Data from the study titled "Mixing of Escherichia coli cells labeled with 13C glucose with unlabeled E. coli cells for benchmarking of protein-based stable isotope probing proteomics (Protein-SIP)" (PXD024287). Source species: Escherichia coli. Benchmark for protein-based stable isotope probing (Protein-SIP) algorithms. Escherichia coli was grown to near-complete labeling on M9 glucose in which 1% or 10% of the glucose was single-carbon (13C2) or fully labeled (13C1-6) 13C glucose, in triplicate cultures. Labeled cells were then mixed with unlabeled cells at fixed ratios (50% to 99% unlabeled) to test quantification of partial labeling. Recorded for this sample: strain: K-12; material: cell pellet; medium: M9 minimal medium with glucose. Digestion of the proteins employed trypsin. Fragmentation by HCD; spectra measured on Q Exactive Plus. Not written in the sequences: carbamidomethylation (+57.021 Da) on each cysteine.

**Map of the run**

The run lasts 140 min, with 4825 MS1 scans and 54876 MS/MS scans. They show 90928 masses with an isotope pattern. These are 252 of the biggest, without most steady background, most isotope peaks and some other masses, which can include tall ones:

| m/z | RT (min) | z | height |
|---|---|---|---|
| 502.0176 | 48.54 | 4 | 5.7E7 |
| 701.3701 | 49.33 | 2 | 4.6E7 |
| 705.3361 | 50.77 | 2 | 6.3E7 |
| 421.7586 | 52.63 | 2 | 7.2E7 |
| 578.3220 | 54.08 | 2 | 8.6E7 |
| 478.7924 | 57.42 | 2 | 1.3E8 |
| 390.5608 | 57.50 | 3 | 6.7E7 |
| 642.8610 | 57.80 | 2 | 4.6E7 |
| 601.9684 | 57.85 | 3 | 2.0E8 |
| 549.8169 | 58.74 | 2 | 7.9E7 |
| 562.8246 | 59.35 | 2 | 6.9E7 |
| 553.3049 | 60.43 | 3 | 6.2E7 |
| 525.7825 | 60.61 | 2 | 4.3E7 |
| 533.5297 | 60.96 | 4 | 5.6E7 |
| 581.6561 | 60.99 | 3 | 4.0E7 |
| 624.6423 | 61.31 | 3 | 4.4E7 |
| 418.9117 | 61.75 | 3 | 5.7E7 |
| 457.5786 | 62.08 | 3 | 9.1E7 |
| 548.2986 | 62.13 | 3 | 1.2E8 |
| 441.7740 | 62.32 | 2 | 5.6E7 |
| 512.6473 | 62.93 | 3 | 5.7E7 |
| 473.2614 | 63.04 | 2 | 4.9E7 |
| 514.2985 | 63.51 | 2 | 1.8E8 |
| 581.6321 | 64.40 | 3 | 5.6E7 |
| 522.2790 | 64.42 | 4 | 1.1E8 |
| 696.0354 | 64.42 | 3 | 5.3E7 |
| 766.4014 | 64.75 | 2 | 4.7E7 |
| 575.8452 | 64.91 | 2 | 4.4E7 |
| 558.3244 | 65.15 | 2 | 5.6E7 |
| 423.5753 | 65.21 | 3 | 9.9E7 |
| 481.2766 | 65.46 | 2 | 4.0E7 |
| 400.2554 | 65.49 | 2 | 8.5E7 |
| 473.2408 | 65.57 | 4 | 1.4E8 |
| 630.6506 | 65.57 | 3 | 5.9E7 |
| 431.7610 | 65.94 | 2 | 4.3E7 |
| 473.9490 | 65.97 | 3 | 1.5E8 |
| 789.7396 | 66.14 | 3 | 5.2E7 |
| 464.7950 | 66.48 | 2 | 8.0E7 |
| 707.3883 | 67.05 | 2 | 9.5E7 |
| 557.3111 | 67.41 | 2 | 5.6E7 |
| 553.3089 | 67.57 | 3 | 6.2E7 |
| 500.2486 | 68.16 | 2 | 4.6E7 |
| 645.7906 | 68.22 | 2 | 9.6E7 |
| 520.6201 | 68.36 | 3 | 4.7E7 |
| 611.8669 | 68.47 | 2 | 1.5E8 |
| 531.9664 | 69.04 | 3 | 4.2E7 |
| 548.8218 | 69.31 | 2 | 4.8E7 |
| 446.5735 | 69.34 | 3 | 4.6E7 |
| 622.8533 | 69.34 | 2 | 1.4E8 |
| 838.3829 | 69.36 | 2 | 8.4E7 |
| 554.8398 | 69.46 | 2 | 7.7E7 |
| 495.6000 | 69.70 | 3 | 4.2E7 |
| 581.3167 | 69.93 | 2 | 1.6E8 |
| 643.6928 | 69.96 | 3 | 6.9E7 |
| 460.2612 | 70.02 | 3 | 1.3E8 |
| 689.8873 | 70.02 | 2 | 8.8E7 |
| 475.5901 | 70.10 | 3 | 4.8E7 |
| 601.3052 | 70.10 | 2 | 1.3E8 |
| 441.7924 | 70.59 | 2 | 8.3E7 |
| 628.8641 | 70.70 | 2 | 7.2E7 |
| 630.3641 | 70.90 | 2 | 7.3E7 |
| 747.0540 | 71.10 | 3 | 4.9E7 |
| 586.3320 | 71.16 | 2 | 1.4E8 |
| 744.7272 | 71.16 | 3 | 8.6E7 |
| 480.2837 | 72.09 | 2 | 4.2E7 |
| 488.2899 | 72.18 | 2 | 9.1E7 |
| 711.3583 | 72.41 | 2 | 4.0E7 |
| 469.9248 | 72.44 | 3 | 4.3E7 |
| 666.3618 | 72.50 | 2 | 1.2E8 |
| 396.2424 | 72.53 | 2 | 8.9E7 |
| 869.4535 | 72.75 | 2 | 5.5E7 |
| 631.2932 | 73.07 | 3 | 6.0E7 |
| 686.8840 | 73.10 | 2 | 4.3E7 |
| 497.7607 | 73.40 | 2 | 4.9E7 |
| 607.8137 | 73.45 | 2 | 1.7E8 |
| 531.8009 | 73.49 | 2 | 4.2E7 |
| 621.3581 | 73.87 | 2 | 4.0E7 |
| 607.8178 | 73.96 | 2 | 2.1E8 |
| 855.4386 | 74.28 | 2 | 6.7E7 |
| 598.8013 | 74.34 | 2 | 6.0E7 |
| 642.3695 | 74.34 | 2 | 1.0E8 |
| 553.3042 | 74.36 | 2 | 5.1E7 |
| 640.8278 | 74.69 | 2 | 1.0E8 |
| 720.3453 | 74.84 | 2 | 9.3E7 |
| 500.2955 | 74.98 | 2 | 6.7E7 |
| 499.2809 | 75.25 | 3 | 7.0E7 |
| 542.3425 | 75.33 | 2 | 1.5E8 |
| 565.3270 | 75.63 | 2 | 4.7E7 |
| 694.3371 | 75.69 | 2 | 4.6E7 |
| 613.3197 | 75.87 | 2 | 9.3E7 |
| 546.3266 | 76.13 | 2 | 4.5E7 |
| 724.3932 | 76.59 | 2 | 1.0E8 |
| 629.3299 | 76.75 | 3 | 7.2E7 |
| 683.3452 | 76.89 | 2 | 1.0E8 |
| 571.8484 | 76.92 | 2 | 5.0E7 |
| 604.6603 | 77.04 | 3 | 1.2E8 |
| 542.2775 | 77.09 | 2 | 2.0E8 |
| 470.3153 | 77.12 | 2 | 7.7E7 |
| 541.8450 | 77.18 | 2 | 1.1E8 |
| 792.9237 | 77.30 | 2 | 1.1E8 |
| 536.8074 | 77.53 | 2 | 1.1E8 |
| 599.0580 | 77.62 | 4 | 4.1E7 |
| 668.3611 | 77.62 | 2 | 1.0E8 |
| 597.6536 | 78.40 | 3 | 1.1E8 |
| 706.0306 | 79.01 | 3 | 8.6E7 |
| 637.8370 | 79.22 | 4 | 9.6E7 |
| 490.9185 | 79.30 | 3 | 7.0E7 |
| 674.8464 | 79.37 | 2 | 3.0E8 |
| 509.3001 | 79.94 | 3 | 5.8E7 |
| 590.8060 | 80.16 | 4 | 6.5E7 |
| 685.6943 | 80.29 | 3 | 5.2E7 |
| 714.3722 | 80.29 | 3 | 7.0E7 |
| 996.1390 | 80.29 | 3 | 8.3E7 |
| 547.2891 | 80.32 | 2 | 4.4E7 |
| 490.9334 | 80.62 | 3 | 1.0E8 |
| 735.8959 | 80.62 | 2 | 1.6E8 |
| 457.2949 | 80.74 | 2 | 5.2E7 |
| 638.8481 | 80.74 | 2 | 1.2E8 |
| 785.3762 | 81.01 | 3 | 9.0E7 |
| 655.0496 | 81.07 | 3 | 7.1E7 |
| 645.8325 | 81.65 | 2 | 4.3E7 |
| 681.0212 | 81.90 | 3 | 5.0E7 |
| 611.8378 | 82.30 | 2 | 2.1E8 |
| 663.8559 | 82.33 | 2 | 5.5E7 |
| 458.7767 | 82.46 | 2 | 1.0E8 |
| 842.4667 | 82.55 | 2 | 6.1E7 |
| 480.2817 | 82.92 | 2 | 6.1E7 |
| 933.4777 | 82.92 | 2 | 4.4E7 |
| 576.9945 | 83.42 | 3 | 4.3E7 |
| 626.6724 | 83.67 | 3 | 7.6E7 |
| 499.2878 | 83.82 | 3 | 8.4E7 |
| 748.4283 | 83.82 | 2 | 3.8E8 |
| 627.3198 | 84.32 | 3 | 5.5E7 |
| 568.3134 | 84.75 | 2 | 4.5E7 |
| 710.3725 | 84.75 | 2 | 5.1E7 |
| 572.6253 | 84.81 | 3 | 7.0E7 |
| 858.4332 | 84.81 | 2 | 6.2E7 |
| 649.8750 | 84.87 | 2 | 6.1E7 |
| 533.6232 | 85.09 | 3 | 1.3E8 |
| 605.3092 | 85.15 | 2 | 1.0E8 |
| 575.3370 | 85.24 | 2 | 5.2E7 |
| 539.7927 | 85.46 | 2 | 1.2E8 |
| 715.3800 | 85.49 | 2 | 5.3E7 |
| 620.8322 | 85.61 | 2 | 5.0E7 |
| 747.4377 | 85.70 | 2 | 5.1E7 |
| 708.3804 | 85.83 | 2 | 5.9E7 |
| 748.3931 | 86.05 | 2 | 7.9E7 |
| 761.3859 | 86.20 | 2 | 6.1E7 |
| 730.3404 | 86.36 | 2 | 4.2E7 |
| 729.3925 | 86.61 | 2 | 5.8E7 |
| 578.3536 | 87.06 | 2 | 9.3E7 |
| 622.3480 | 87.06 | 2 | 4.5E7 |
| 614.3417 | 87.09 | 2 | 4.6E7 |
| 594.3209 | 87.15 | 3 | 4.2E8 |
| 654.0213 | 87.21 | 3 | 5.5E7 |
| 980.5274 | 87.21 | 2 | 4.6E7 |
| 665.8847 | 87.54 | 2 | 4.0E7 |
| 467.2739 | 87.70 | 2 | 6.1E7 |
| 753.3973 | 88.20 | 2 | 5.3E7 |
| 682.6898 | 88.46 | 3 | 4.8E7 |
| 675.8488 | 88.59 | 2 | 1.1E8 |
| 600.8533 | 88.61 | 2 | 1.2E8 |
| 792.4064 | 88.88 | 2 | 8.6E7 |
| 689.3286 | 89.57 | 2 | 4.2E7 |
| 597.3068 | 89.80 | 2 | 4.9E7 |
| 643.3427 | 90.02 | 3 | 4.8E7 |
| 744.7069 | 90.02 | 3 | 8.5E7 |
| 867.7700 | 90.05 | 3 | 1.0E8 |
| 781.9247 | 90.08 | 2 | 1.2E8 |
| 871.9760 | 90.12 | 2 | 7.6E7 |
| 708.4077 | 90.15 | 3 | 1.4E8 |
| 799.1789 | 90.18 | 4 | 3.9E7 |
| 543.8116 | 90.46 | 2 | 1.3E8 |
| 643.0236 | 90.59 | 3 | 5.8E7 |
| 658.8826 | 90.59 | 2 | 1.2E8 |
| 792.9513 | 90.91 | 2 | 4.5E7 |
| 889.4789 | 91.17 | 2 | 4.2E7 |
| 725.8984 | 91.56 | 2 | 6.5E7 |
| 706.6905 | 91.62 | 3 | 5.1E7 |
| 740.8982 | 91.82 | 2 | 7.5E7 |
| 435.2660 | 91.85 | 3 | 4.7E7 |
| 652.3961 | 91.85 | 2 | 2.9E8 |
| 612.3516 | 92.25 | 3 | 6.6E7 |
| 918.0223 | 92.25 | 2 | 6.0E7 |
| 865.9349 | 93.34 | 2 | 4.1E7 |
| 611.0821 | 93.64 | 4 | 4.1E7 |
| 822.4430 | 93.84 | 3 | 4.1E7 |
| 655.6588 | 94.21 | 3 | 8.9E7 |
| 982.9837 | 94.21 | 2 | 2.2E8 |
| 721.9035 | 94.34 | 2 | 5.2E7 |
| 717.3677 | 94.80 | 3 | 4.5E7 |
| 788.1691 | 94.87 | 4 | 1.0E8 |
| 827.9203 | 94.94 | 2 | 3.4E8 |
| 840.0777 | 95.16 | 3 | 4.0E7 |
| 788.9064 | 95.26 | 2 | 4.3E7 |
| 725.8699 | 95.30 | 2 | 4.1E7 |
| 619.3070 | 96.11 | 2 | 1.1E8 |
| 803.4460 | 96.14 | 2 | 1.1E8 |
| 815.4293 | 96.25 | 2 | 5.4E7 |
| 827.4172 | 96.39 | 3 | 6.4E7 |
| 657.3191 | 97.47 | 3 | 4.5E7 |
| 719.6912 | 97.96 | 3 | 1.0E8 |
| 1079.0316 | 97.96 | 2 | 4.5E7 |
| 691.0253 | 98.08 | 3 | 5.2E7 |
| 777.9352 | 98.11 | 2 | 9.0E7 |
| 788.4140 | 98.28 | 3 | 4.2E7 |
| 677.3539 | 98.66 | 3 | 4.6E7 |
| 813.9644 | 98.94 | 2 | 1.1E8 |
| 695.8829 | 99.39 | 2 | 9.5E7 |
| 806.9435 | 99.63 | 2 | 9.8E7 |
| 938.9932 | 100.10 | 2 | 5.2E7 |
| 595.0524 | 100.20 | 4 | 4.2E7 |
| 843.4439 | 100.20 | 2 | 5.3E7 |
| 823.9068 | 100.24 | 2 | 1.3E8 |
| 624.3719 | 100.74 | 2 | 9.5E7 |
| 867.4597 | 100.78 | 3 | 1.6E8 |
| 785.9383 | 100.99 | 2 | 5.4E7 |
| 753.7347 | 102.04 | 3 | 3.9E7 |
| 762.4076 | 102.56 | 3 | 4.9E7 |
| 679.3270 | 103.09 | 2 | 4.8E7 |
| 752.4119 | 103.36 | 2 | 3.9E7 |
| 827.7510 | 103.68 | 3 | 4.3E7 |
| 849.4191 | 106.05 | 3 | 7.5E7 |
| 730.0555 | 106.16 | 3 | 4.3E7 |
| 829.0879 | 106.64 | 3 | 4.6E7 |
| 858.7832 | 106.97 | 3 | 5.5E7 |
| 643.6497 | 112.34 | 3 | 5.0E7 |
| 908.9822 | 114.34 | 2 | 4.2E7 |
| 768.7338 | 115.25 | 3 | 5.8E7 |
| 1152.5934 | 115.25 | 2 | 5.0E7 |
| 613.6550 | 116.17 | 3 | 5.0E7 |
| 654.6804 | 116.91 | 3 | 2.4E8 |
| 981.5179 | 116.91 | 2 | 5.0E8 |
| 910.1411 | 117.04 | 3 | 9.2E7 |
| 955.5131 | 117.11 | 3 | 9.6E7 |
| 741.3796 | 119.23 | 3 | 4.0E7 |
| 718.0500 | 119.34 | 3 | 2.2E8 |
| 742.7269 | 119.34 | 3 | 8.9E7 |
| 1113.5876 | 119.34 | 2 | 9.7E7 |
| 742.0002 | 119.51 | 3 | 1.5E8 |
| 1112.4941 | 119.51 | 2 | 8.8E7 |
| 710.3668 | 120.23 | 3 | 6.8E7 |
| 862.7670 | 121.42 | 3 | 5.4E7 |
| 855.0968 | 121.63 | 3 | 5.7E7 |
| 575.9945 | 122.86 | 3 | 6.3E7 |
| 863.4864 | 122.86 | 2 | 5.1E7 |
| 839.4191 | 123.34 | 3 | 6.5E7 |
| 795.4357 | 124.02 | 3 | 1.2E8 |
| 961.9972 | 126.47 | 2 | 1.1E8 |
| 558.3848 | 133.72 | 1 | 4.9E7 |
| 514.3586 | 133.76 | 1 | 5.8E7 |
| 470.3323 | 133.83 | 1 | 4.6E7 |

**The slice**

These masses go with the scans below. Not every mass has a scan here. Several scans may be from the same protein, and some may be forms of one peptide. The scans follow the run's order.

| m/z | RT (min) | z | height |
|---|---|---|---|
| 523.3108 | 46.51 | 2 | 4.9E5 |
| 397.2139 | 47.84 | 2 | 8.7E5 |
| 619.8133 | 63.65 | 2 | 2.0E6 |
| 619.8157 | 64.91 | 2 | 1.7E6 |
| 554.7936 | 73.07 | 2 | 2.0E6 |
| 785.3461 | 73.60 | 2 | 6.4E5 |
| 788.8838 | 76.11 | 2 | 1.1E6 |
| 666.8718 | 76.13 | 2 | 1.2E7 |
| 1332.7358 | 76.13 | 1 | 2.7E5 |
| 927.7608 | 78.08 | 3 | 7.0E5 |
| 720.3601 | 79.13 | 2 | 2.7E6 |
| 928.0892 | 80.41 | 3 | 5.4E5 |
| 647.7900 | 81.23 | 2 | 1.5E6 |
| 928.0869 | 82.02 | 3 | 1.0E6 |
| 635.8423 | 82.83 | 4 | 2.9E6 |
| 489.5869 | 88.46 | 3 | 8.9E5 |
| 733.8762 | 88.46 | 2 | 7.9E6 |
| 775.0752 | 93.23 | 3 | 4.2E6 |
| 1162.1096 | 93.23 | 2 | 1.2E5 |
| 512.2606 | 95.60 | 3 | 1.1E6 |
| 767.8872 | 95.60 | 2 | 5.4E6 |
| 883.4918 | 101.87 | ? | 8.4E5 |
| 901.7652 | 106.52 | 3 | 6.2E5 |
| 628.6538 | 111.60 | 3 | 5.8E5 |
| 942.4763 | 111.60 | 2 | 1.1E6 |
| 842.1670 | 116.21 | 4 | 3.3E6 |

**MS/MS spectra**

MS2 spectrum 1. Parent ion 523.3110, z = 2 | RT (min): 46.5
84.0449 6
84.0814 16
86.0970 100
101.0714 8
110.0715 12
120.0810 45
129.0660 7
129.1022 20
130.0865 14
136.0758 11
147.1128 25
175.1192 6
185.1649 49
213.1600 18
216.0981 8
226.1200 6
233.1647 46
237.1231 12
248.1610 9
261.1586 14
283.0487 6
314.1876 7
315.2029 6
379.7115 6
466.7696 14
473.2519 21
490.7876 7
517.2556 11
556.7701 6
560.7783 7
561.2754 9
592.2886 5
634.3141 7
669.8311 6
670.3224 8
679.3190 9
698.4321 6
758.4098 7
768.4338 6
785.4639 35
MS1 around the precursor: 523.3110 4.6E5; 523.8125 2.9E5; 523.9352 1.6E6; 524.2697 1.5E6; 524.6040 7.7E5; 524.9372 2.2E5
Ions assigned:
  147.11 y1
  315.20 y3
  698.43 y6
  785.46 y7
  466.77 y8++
  261.16 b2
  129.10 y1-H2O
  130.09 y1-NH3
  768.43 y7-NH3
  233.16 a2
  84.08 imm. K-NH3
  86.10 imm. L/I
  120.08 imm. F
Possible peptides:
- LFSNLRPAK [very strong]

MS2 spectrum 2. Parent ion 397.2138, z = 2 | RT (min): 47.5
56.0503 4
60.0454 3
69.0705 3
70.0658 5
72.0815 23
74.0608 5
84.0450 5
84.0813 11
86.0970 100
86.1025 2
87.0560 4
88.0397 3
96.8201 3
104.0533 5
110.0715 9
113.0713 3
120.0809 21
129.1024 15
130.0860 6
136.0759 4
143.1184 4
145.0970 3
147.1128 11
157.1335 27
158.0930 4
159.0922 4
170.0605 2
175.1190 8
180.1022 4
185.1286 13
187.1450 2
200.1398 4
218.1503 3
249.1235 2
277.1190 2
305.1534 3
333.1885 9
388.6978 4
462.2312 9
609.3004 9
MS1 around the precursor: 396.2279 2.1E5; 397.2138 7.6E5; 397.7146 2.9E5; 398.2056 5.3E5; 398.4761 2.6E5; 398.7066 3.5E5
Ions assigned:
  175.12 y1
  333.19 y3
  462.23 y4
  609.30 y5
  305.15 y5++
  185.13 b2
  158.09 y1-NH3
  157.13 a2
  388.70 precursor-NH3++
  249.12 FE-CO internal
  277.12 FE internal
  60.05 imm. S
  84.05 imm. E-H2O
  86.10 imm. L/I
  120.08 imm. F
Possible peptides:
- IAFESAR [strong]

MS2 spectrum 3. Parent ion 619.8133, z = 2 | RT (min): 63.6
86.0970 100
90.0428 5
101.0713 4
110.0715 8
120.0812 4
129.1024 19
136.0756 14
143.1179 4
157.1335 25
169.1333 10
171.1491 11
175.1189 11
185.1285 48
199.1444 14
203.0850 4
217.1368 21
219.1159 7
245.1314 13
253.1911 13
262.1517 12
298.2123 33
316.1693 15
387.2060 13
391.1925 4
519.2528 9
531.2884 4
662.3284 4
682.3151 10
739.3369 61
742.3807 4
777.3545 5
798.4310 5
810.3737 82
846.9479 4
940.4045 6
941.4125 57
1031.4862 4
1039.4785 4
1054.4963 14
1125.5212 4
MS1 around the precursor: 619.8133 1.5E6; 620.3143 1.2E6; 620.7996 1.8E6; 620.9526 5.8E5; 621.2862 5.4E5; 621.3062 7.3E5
Ions assigned:
  175.12 y1
  262.15 y2
  391.19 y3
  519.25 y4
  682.32 y5
  739.34 y6
  810.37 y7
  941.41 y8
  1054.50 y9
  185.13 b2
  298.21 b3
  157.13 a2
  203.09 MA internal
  217.14 IM-CO internal
  245.13 IM internal
  316.17 AIM internal
  387.21 AIMA internal
  86.10 imm. L/I
  101.07 imm. Q
  136.08 imm. Y
Possible peptides:
- LAIMAGYQESR [very strong]

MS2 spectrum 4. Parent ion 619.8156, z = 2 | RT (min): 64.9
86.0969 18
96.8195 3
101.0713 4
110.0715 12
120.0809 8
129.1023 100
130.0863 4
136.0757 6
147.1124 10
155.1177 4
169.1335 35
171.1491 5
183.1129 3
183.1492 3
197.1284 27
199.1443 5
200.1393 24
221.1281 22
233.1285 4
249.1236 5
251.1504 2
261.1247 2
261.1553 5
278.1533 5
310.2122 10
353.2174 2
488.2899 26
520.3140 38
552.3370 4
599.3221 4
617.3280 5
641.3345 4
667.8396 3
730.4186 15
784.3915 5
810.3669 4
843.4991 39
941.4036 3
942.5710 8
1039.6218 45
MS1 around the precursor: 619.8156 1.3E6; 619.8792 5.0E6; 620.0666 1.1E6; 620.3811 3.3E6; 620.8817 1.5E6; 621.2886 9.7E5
Ions assigned:
  810.37 y7
  941.40 y8
  86.10 imm. L/I
  101.07 imm. Q
  136.08 imm. Y
Possible peptides:
- LAIMAGYQESR [weak]
Probable co-eluting peptide: AKPVLLEPIMK (2+), giving y1 147.11, b2 200.14, y2 278.15, y4 488.29, y6 730.42, y7 843.50, y8 942.57, y9 1039.62

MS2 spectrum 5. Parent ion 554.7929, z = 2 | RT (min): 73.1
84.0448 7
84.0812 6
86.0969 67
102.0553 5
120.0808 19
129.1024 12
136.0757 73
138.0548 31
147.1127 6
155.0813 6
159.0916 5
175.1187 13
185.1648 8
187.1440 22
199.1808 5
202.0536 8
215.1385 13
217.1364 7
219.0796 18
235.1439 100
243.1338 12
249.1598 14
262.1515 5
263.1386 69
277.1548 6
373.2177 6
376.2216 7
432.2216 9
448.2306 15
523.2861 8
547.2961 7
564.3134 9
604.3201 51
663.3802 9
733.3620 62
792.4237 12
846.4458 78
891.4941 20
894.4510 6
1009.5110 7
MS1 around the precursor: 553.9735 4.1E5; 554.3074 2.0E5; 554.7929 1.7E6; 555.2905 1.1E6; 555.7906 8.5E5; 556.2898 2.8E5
Ions assigned:
  175.12 y1
  262.15 y2
  448.23 y3
  547.30 y4
  604.32 y5
  733.36 y6
  846.45 y7
  1009.51 y8
  263.14 b2
  376.22 b3
  235.14 a2
  215.14 IE-CO internal
  243.13 IE internal
  249.16 YI-CO internal
  277.15 YI internal
  84.04 imm. E-H2O
  86.10 imm. L/I
  102.06 imm. E
  136.08 imm. Y
  159.09 imm. W
Possible peptides:
- VYIEGVWSR [very strong]
Probable co-eluting peptide: AM(+15.99)VEVFLER (2+), giving b2 219.08, y4 564.31, y5 663.38, y6 792.42, y7 891.49

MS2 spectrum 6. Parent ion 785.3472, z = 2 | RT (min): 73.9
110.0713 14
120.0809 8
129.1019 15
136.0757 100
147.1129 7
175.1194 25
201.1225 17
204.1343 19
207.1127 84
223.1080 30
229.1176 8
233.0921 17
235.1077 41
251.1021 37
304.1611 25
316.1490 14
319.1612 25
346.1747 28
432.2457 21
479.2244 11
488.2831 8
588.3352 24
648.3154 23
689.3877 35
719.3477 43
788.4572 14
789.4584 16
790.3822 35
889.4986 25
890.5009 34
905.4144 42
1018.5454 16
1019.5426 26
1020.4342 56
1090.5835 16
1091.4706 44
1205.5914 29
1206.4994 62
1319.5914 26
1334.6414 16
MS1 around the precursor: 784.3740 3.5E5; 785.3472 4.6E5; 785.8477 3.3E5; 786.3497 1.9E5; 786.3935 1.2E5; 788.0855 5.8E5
Ions assigned:
  175.12 y1
  304.16 y2
  488.28 y4
  648.32 y5
  719.35 y6
  790.38 y7
  905.41 y8
  1020.43 y9
  1091.47 y10
  1206.50 y11
  1319.59 y12
  251.10 b2
  233.09 b2-H2O
  346.17 b3-H2O
  223.11 a2
  201.12 SL internal
  229.12 LD internal
  316.15 SLD internal
  136.08 imm. Y
Possible peptides:
- YSLDADDAACAIER [very strong]

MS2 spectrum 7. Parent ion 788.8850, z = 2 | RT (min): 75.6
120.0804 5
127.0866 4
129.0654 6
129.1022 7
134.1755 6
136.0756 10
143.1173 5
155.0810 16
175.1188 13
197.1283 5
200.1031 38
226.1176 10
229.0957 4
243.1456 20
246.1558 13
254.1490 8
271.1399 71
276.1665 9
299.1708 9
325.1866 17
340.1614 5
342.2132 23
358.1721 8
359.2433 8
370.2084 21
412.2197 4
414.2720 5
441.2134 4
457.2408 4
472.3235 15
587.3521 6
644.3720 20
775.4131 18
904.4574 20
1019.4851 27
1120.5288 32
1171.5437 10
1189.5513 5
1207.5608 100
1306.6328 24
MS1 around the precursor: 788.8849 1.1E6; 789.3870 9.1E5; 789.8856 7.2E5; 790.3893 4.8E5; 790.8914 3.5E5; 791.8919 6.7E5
Ions assigned:
  175.12 y1
  246.16 y2
  359.24 y3
  472.32 y4
  587.35 y5
  644.37 y6
  775.41 y7
  904.46 y8
  1019.49 y9
  1120.53 y10
  1207.56 y11
  1306.63 y12
  129.07 b2
  200.10 b3
  271.14 b4
  370.21 b5
  457.24 b6
  342.21 y3-NH3
  1189.55 y11-H2O
  243.15 a4
Possible peptides:
- GAAAVSTDEMGDIIAR [very strong]

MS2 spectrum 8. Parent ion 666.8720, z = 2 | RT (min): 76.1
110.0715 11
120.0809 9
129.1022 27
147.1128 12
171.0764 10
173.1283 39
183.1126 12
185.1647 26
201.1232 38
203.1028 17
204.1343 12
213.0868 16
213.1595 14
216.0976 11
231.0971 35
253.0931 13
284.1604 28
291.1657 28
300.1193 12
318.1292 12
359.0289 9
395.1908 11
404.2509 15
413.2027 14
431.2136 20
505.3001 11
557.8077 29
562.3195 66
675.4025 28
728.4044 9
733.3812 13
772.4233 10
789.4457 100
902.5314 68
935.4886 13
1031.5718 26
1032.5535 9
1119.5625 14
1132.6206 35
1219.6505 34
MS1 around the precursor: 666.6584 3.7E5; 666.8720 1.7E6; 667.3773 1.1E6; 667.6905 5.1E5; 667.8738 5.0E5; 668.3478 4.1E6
Ions assigned:
  147.11 y1
  204.13 y2
  291.17 y3
  404.25 y4
  505.30 y5
  562.32 y6
  675.40 y7
  789.45 y8
  902.53 y9
  1031.57 y10
  1132.62 y11
  1219.65 y12
  201.12 b2
  431.21 b4
  129.10 y1-H2O
  772.42 y8-NH3
  557.81 y11-H2O++
  183.11 b2-H2O
  284.16 b3-H2O
  413.20 b4-H2O
  173.13 a2
  203.10 TE-CO internal
  213.09 TE-H2O internal
  231.10 TE internal
  300.12 STE-H2O internal
  318.13 STE internal
Possible peptides:
- ISTEINLGTLSGK [very strong]

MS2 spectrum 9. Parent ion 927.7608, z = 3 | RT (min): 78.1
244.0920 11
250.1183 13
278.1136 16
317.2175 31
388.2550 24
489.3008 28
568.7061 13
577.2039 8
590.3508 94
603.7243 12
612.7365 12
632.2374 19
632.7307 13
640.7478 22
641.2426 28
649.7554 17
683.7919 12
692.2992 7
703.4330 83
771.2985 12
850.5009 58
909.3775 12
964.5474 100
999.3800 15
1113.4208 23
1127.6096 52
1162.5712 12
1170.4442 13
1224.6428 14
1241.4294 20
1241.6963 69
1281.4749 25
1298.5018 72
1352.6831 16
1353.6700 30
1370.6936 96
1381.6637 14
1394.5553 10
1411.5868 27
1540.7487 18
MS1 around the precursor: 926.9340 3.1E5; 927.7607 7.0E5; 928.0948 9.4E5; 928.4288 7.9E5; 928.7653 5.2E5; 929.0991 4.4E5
Ions assigned:
  317.22 y3
  388.26 y4
  489.30 y5
  590.35 y6
  703.43 y7
  850.50 y8
  964.55 y9
  1127.61 y10
  1370.69 y12
  771.30 b7
  999.38 b9
  1113.42 b10
  1170.44 b11
  1298.50 b13
  649.76 b13++
  1411.59 b14
  909.38 b17++
  1224.64 y11-NH3
  1352.68 y12-H2O
  1353.67 y12-NH3
  577.20 b11-NH3++
  612.74 b12-NH3++
  1281.47 b13-NH3
  640.75 b13-H2O++
  641.24 b13-NH3++
  1394.56 b14-NH3
  244.09 EN internal
  250.12 NY-CO internal
  278.11 NY internal
Possible peptides:
- SDNTSEHNNNGAGIENYNFITTAGLK [very strong]

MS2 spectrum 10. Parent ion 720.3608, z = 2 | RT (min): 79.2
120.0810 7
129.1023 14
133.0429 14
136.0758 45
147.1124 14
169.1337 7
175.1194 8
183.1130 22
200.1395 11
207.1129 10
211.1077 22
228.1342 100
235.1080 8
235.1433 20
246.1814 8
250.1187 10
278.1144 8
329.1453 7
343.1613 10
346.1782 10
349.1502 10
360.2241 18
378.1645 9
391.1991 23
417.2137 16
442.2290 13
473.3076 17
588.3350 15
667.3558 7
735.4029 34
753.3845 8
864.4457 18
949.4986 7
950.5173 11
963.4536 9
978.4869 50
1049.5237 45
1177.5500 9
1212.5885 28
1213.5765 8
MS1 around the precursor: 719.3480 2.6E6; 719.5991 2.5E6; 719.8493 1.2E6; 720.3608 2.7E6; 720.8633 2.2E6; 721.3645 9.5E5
Ions assigned:
  147.11 y1
  246.18 y2
  360.22 y3
  473.31 y4
  588.34 y5
  735.40 y6
  864.45 y7
  978.49 y8
  1049.52 y9
  1212.59 y10
  228.13 b2
  391.20 b3
  129.10 y1-H2O
  211.11 b2-NH3
  200.14 a2
  207.11 YA-CO internal
  235.11 YA internal
  250.12 NY-CO internal
  278.11 NY internal
  343.16 DLN internal
  349.15 NYA internal
  442.23 DLNV internal
  120.08 imm. F
  136.08 imm. Y
Possible peptides:
- LNYANEFDLNVK [very strong]

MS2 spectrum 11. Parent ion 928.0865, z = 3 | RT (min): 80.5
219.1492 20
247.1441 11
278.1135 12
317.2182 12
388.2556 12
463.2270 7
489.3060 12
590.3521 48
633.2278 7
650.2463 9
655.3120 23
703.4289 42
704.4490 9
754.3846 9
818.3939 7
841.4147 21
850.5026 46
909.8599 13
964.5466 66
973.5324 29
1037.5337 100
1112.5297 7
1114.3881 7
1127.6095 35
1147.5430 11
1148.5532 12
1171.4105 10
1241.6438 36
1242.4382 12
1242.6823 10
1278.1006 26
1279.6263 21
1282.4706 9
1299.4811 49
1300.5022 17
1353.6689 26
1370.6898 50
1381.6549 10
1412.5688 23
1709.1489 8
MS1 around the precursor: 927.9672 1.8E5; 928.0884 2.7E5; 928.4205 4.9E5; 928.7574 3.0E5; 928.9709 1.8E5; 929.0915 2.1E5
Relative to scan 9, the neutral mass is about 0.98 Da heavier. Recurring here: that scan's y4, y5, y6, y7, y8, y9, y10 and y12. Shifted by that mass, divided by the ion's charge: that scan's b10 to 1114.39, b11 to 1171.41, b13 to 1299.48, b13++ to 650.25, b14 to 1412.57.
Ions assigned:
  317.22 y3
  388.26 y4
  489.31 y5
  590.35 y6
  703.43 y7
  850.50 y8
  964.55 y9
  1127.61 y10
  1241.64 y11
  1370.69 y12
  1114.39 b10
  1171.41 b11
  1299.48 b13
  650.25 b13++
  1412.57 b14
  909.86 b17++
  1353.67 y12-NH3
  1282.47 b13-NH3
  278.11 NY internal
Possible peptides:
- SDNTSEHNNN(+0.98)GAGIENYNFITTAGLK [moderate]
- SDNTSEHN(+0.98)NNGAGIENYNFITTAGLK [very weak]
- SDNTSEHNN(+0.98)NGAGIENYNFITTAGLK [very weak]
- SDN(+0.98)TSEHNNNGAGIENYNFITTAGLK [very weak]

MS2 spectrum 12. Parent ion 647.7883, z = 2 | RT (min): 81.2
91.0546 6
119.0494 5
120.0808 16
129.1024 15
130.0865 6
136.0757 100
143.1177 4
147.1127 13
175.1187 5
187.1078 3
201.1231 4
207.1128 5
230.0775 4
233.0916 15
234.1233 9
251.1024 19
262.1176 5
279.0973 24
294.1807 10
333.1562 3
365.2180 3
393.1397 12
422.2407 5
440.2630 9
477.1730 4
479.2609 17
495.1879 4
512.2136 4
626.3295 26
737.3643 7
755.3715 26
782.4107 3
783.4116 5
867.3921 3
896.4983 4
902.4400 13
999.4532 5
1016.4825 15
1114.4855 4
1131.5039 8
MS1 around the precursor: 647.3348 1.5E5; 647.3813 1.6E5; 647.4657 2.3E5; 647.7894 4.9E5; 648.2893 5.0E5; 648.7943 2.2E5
Ions assigned:
  147.11 y1
  294.18 y2
  365.22 y3
  422.24 y4
  479.26 y5
  626.33 y6
  755.37 y7
  902.44 y8
  1016.48 y9
  1131.50 y10
  279.10 b2
  393.14 b3
  129.10 y1-H2O
  130.09 y1-NH3
  737.36 y7-H2O
  999.45 y9-NH3
  1114.49 y10-NH3
  251.10 a2
  230.08 DN internal
  234.12 NF-CO internal
  262.12 NF internal
  333.16 FGGA internal
  120.08 imm. F
  136.08 imm. Y
Possible peptides:
- YDNFEFGGAFK [very strong]

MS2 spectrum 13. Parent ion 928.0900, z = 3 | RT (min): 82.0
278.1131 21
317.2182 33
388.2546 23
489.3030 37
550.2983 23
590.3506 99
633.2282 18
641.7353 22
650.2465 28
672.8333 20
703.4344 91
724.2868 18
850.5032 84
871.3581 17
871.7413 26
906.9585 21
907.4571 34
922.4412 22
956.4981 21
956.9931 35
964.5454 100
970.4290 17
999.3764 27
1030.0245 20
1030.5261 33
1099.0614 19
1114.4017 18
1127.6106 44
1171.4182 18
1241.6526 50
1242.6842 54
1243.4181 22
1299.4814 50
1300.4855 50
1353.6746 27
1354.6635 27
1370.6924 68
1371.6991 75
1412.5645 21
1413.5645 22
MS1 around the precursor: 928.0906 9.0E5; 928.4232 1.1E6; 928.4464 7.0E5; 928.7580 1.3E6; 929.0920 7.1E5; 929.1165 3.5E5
Against scan 9, this peptide measures about 0.99 Da heavier. Shared peaks include scan 9's y4, y5, y6, y7, y8, y9, y10 and y12. Moved by the same mass, divided by the ion's charge: scan 9's b10 to 1114.40, b11 to 1171.42, b13 to 1299.48, b13++ to 650.25, b14 to 1412.56.
Ions assigned:
  317.22 y3
  388.25 y4
  489.30 y5
  590.35 y6
  703.43 y7
  850.50 y8
  964.55 y9
  1127.61 y10
  1241.65 y11
  1370.69 y12
  999.38 b9
  1114.40 b10
  1171.42 b11
  1299.48 b13
  650.25 b13++
  1412.56 b14
  1353.67 y12-NH3
  641.74 b13-NH3++
  278.11 NY internal
  1300.49 b13 M+1
  1371.70 y12 M+1
  1413.56 b14 M+1
Possible peptides:
- SDNTSEHNNN(+0.98)GAGIENYNFITTAGLK [strong]

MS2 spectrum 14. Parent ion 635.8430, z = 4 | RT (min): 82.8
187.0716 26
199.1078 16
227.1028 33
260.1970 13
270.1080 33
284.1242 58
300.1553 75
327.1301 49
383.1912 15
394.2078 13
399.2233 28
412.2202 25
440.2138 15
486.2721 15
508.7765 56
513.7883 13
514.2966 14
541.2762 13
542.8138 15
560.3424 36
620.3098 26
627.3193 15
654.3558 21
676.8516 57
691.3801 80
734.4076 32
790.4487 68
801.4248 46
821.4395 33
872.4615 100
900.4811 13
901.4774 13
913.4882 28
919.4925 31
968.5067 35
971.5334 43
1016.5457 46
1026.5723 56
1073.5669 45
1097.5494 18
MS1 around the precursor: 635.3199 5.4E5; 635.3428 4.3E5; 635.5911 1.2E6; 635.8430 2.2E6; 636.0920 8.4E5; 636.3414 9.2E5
Ions assigned:
  260.20 y2
  560.34 y5
  691.38 y6
  790.45 y7
  919.49 y8
  1016.55 y9
  508.78 y9++
  1073.57 y10
  913.49 b8
  1026.57 b9
  513.79 b9++
  676.85 b13++
  901.48 y8-H2O
  199.11 b2-NH3
  801.42 b16-H2O++
  227.10 PE internal
  270.11 PGD internal
  284.12 GPE internal
  327.13 PGDG internal
  383.19 LPGD internal
  440.21 PGDGI internal
Possible peptides:
- SKNYHIAVLPGDGIGPEVMTQALK selected as M+2 [strong]

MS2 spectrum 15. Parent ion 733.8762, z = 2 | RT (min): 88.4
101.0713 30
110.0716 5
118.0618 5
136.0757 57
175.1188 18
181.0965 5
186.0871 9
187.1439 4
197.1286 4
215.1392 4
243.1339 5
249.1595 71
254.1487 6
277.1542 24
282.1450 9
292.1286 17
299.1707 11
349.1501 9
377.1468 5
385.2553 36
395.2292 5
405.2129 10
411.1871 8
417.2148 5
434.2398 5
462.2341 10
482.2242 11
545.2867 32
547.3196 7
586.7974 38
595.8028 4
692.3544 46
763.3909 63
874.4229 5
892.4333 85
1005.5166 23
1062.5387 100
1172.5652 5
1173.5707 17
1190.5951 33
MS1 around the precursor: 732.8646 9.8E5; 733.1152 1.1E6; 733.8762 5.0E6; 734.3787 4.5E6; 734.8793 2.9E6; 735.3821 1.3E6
Ions assigned:
  175.12 y1
  385.26 y3
  545.29 y4
  692.35 y5
  763.39 y6
  892.43 y7
  1005.52 y8
  1062.54 y9
  1190.60 y10
  595.80 y10++
  277.15 b2
  405.21 b3
  462.23 b4
  874.42 y7-H2O
  1173.57 y10-NH3
  586.80 y10-H2O++
  249.16 a2
  434.24 a4
  186.09 QG internal
  215.14 LE-CO internal
  243.13 LE internal
  292.13 YQ internal
  299.17 QGL internal
  349.15 YQG internal
  101.07 imm. Q
  136.08 imm. Y
Possible peptides:
- LYQGLEAFCPLR [very strong]

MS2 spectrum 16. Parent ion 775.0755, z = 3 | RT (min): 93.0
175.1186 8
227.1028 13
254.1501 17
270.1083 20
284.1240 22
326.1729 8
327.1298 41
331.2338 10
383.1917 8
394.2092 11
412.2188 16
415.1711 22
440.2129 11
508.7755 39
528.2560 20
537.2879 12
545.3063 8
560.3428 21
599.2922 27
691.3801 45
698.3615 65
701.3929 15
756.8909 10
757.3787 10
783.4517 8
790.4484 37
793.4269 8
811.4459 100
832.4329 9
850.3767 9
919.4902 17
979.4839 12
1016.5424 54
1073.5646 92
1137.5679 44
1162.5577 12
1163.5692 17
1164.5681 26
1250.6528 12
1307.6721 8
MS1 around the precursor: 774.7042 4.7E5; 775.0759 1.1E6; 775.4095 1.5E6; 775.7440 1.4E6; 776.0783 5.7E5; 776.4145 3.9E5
Ions assigned:
  331.23 y3
  560.34 y5
  691.38 y6
  790.45 y7
  919.49 y8
  1016.54 y9
  508.78 y9++
  1073.56 y10
  537.29 y10++
  756.89 y15++
  415.17 b3
  528.26 b4
  599.29 b5
  698.36 b6
  811.45 b7
  1137.57 b11
  1250.65 b12
  1307.67 b13
  783.45 a7
  227.10 PE internal
  270.11 PGD internal
  284.12 GPE internal
  326.17 PEV internal
  327.13 PGDG internal
  383.19 LPGD internal
  440.21 PGDGI internal
Possible peptides:
- NYHIAVLPGDGIGPEVMTQALK [very strong]

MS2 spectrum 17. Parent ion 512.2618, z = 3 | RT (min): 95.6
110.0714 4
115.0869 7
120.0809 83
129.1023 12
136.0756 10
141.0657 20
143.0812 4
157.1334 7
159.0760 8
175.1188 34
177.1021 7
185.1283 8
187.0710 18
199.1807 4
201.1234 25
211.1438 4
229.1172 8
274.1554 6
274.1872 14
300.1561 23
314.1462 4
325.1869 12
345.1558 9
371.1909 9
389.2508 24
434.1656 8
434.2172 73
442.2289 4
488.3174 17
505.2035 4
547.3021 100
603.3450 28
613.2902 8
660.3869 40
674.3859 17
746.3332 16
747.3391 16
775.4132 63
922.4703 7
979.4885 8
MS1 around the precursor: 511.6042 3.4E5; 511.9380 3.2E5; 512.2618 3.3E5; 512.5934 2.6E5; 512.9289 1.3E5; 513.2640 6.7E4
Ions assigned:
  175.12 y1
  274.19 y2
  434.22 y3
  547.30 y4
  274.16 y4++
  660.39 y5
  775.41 y6
  922.47 y7
  187.07 b2
  300.16 b3
  371.19 b4
  442.23 b5
  613.29 b7
  159.08 a2
  115.09 AA-CO internal
  143.08 AA internal
  157.13 IA-CO internal
  185.13 IA internal
  201.12 DI-CO internal
  229.12 DI internal
  314.15 AANG internal
  434.17 NGFD internal
  120.08 imm. F
Possible peptides:
- ADIAANGFDILCVR [very strong]

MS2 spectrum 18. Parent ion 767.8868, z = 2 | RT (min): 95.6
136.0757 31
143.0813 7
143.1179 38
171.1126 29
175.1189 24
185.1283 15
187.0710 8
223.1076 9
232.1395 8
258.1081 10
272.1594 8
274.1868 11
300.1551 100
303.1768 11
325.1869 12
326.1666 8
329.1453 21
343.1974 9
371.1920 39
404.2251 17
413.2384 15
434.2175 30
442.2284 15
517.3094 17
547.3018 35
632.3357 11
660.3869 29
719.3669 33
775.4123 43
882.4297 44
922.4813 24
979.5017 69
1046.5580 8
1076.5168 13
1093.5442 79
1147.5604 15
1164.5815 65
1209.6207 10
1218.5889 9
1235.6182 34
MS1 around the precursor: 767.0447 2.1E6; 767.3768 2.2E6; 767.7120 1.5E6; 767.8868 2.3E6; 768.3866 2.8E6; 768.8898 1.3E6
Same neutral mass as scan 17, in a different charge state and at about the same time. Recurring here: that scan's b5, y1, y2, y3, y4, y5, y6 and y7.
Ions assigned:
  175.12 y1
  274.19 y2
  434.22 y3
  547.30 y4
  660.39 y5
  775.41 y6
  922.48 y7
  979.50 y8
  1093.54 y9
  1164.58 y10
  1235.62 y11
  187.07 b2
  300.16 b3
  371.19 b4
  442.23 b5
  1076.52 y9-NH3
  1147.56 y10-NH3
  1218.59 y11-NH3
  272.16 a3
  343.20 a4
  143.08 AA internal
  185.13 IA internal
Possible peptides:
- ADIAANGFDILCVR [very strong]
Probable co-eluting peptide: GIEIVSYQGQDNIYSDLTAGR (3+), giving b2 171.11, y2 232.14, y3 303.18, y4 404.23, b4 413.24, y5 517.31, y6 632.34, y7 719.37, y8 882.43

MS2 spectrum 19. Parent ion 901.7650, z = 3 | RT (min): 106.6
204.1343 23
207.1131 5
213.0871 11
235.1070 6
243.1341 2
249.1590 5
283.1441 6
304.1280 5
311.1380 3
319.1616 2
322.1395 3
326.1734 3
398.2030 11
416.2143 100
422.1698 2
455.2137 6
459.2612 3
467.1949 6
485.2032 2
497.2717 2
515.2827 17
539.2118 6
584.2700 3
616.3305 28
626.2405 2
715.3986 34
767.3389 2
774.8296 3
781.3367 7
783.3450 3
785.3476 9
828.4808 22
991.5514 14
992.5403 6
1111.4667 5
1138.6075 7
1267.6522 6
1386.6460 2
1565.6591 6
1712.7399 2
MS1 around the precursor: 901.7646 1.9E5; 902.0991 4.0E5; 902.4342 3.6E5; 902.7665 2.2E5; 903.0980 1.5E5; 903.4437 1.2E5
Ions assigned:
  204.13 y2
  319.16 y3
  416.21 y4
  515.28 y5
  616.33 y6
  715.40 y7
  828.48 y8
  991.55 y9
  1138.61 y10
  1267.65 y11
  235.11 b2
  322.14 b3
  485.20 b4
  584.27 b5
  785.35 b7
  1111.47 b10
  1565.66 b14
  1712.74 b15
  398.20 y4-H2O
  497.27 y5-H2O
  304.13 b3-H2O
  467.19 b4-H2O
  767.34 b7-H2O
  207.11 a2
  213.09 PD internal
  243.13 LE internal
  283.14 FY-CO internal
  311.14 FY internal
  326.17 PDL internal
  455.21 PDLE internal
  539.21 PDNPD internal
Possible peptides:
- AYSYVNSPDNPDLEFYLVTVPDGK [very strong]

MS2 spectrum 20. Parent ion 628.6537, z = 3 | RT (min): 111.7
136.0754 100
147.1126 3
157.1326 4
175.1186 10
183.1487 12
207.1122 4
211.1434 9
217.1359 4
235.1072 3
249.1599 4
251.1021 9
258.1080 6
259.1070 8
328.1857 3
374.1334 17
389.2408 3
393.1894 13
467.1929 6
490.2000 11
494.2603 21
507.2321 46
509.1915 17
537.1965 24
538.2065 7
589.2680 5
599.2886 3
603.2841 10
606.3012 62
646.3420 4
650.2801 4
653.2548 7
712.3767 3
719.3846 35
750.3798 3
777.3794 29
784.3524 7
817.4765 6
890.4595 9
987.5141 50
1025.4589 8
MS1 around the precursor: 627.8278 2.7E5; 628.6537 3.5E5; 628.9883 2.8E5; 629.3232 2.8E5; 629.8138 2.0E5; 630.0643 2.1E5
Ions assigned:
  147.11 y1
  389.24 y3
  646.34 y5
  777.38 y6
  890.46 y7
  987.51 y8
  494.26 y8++
  235.11 b2
  784.35 b7
  603.28 b6-H2O
  207.11 a2
  183.15 LP-CO internal
  211.14 LP internal
  251.10 SY internal
  258.11 QE internal
  599.29 PLMQE internal
  136.08 imm. Y
Possible peptides:
- YAADLSYLPLMQELEK [very strong]

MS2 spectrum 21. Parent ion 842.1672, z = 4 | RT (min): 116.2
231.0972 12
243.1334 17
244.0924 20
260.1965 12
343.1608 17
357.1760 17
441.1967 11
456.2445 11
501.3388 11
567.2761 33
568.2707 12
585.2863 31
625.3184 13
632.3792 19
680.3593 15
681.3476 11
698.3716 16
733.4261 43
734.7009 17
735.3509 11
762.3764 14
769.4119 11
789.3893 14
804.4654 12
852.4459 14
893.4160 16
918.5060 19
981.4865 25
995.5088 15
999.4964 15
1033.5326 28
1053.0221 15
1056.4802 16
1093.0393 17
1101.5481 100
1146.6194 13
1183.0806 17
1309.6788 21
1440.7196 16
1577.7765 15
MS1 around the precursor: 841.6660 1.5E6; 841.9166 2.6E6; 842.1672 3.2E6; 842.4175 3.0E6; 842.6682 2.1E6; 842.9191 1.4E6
Ions assigned:
  260.20 y2
  501.34 y4
  632.38 y5
  733.43 y6
  804.47 y7
  918.51 y8
  1033.53 y9
  1146.62 y10
  1309.68 y11
  1440.72 y12
  1577.78 y13
  789.39 y13++
  995.51 y17++
  1053.02 y18++
  1101.55 y19++
  734.70 y19+++
  1183.08 y20++
  243.13 b2
  456.24 b4
  585.29 b5
  698.37 b6
  769.41 b7
  999.50 b9
  1093.04 y19-NH3++
  567.28 b5-H2O
  680.36 b6-H2O
  681.35 b6-NH3
  852.45 b8-H2O
  981.49 b9-H2O
  231.10 TE internal
  244.09 NE internal
  343.16 VNE internal
  357.18 NEI internal
  441.20 PDVE internal
  625.32 PDVELA internal
Possible peptides:
- EIVNEIATEYPDVELAHMYIDNATMQLIK selected as M+2 [very strong]

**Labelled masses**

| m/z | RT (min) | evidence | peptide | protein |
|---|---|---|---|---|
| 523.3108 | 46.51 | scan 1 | LFSNLRPAK | leuB |
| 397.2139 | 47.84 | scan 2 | IAFESAR | leuB |
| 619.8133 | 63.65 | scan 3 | LAIMAGYQESR | ompP |
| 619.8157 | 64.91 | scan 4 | LAIMAGYQESR (uncertain) | ompP, if the peptide is right |
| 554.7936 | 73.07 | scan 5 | VYIEGVWSR | ompP |
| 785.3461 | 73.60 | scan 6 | YSLDADDAACAIER | leuB |
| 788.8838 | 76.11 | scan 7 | GAAAVSTDEMGDIIAR | leuB |
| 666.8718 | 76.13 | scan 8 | ISTEINLGTLSGK | ompP |
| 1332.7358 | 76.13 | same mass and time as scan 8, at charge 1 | ISTEINLGTLSGK | ompP |
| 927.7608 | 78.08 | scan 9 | SDNTSEHNNNGAGIENYNFITTAGLK | ompP |
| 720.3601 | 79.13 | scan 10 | LNYANEFDLNVK | ompP |
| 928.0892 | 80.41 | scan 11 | SDNTSEHNNN(+0.98)GAGIENYNFITTAGLK (site uncertain) | ompP |
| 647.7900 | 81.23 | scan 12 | YDNFEFGGAFK | ompP |
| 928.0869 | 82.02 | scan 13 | SDNTSEHNNN(+0.98)GAGIENYNFITTAGLK | ompP |
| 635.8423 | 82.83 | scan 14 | SKNYHIAVLPGDGIGPEVMTQALK selected as M+2 | leuB |
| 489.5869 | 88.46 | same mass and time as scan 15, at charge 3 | LYQGLEAFCPLR | leuB |
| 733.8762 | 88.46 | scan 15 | LYQGLEAFCPLR | leuB |
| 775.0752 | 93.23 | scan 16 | NYHIAVLPGDGIGPEVMTQALK | leuB |
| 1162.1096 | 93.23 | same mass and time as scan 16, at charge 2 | NYHIAVLPGDGIGPEVMTQALK | leuB |
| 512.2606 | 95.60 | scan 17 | ADIAANGFDILCVR | leuB |
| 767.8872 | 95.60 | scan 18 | ADIAANGFDILCVR | leuB |
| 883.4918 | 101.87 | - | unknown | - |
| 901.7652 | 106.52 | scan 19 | AYSYVNSPDNPDLEFYLVTVPDGK | fpr |
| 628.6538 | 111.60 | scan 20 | YAADLSYLPLMQELEK | fpr |
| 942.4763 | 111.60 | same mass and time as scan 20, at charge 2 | YAADLSYLPLMQELEK | fpr |
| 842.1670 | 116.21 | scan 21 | EIVNEIATEYPDVELAHMYIDNATMQLIK selected as M+2 | leuB |

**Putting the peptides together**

- Scans 1, 2, 6, 7, 14, 15, 16, 17, 18 and 21: 9 peptides of 3-isopropylmalate dehydrogenase (leuB, P30125). These scans cover residues 2-25, 104-138, 178-184, 207-235, 311-324 and 342-357 of its 363 residues.
- Scans 3, 5, 8, 9, 10, 11, 12 and 13: 6 peptides of Outer membrane protease OmpP (ompP, P34210). These scans cover residues 32-44, 126-137, 148-158, 209-219, 265-273 and 287-312 of its 315 residues. Scan 4 may belong here too.
- Scans 19 and 20: 2 peptides of Flavodoxin/ferredoxin--NADP reductase (fpr, P28861). These scans cover residues 51-74 and 145-160 of its 248 residues.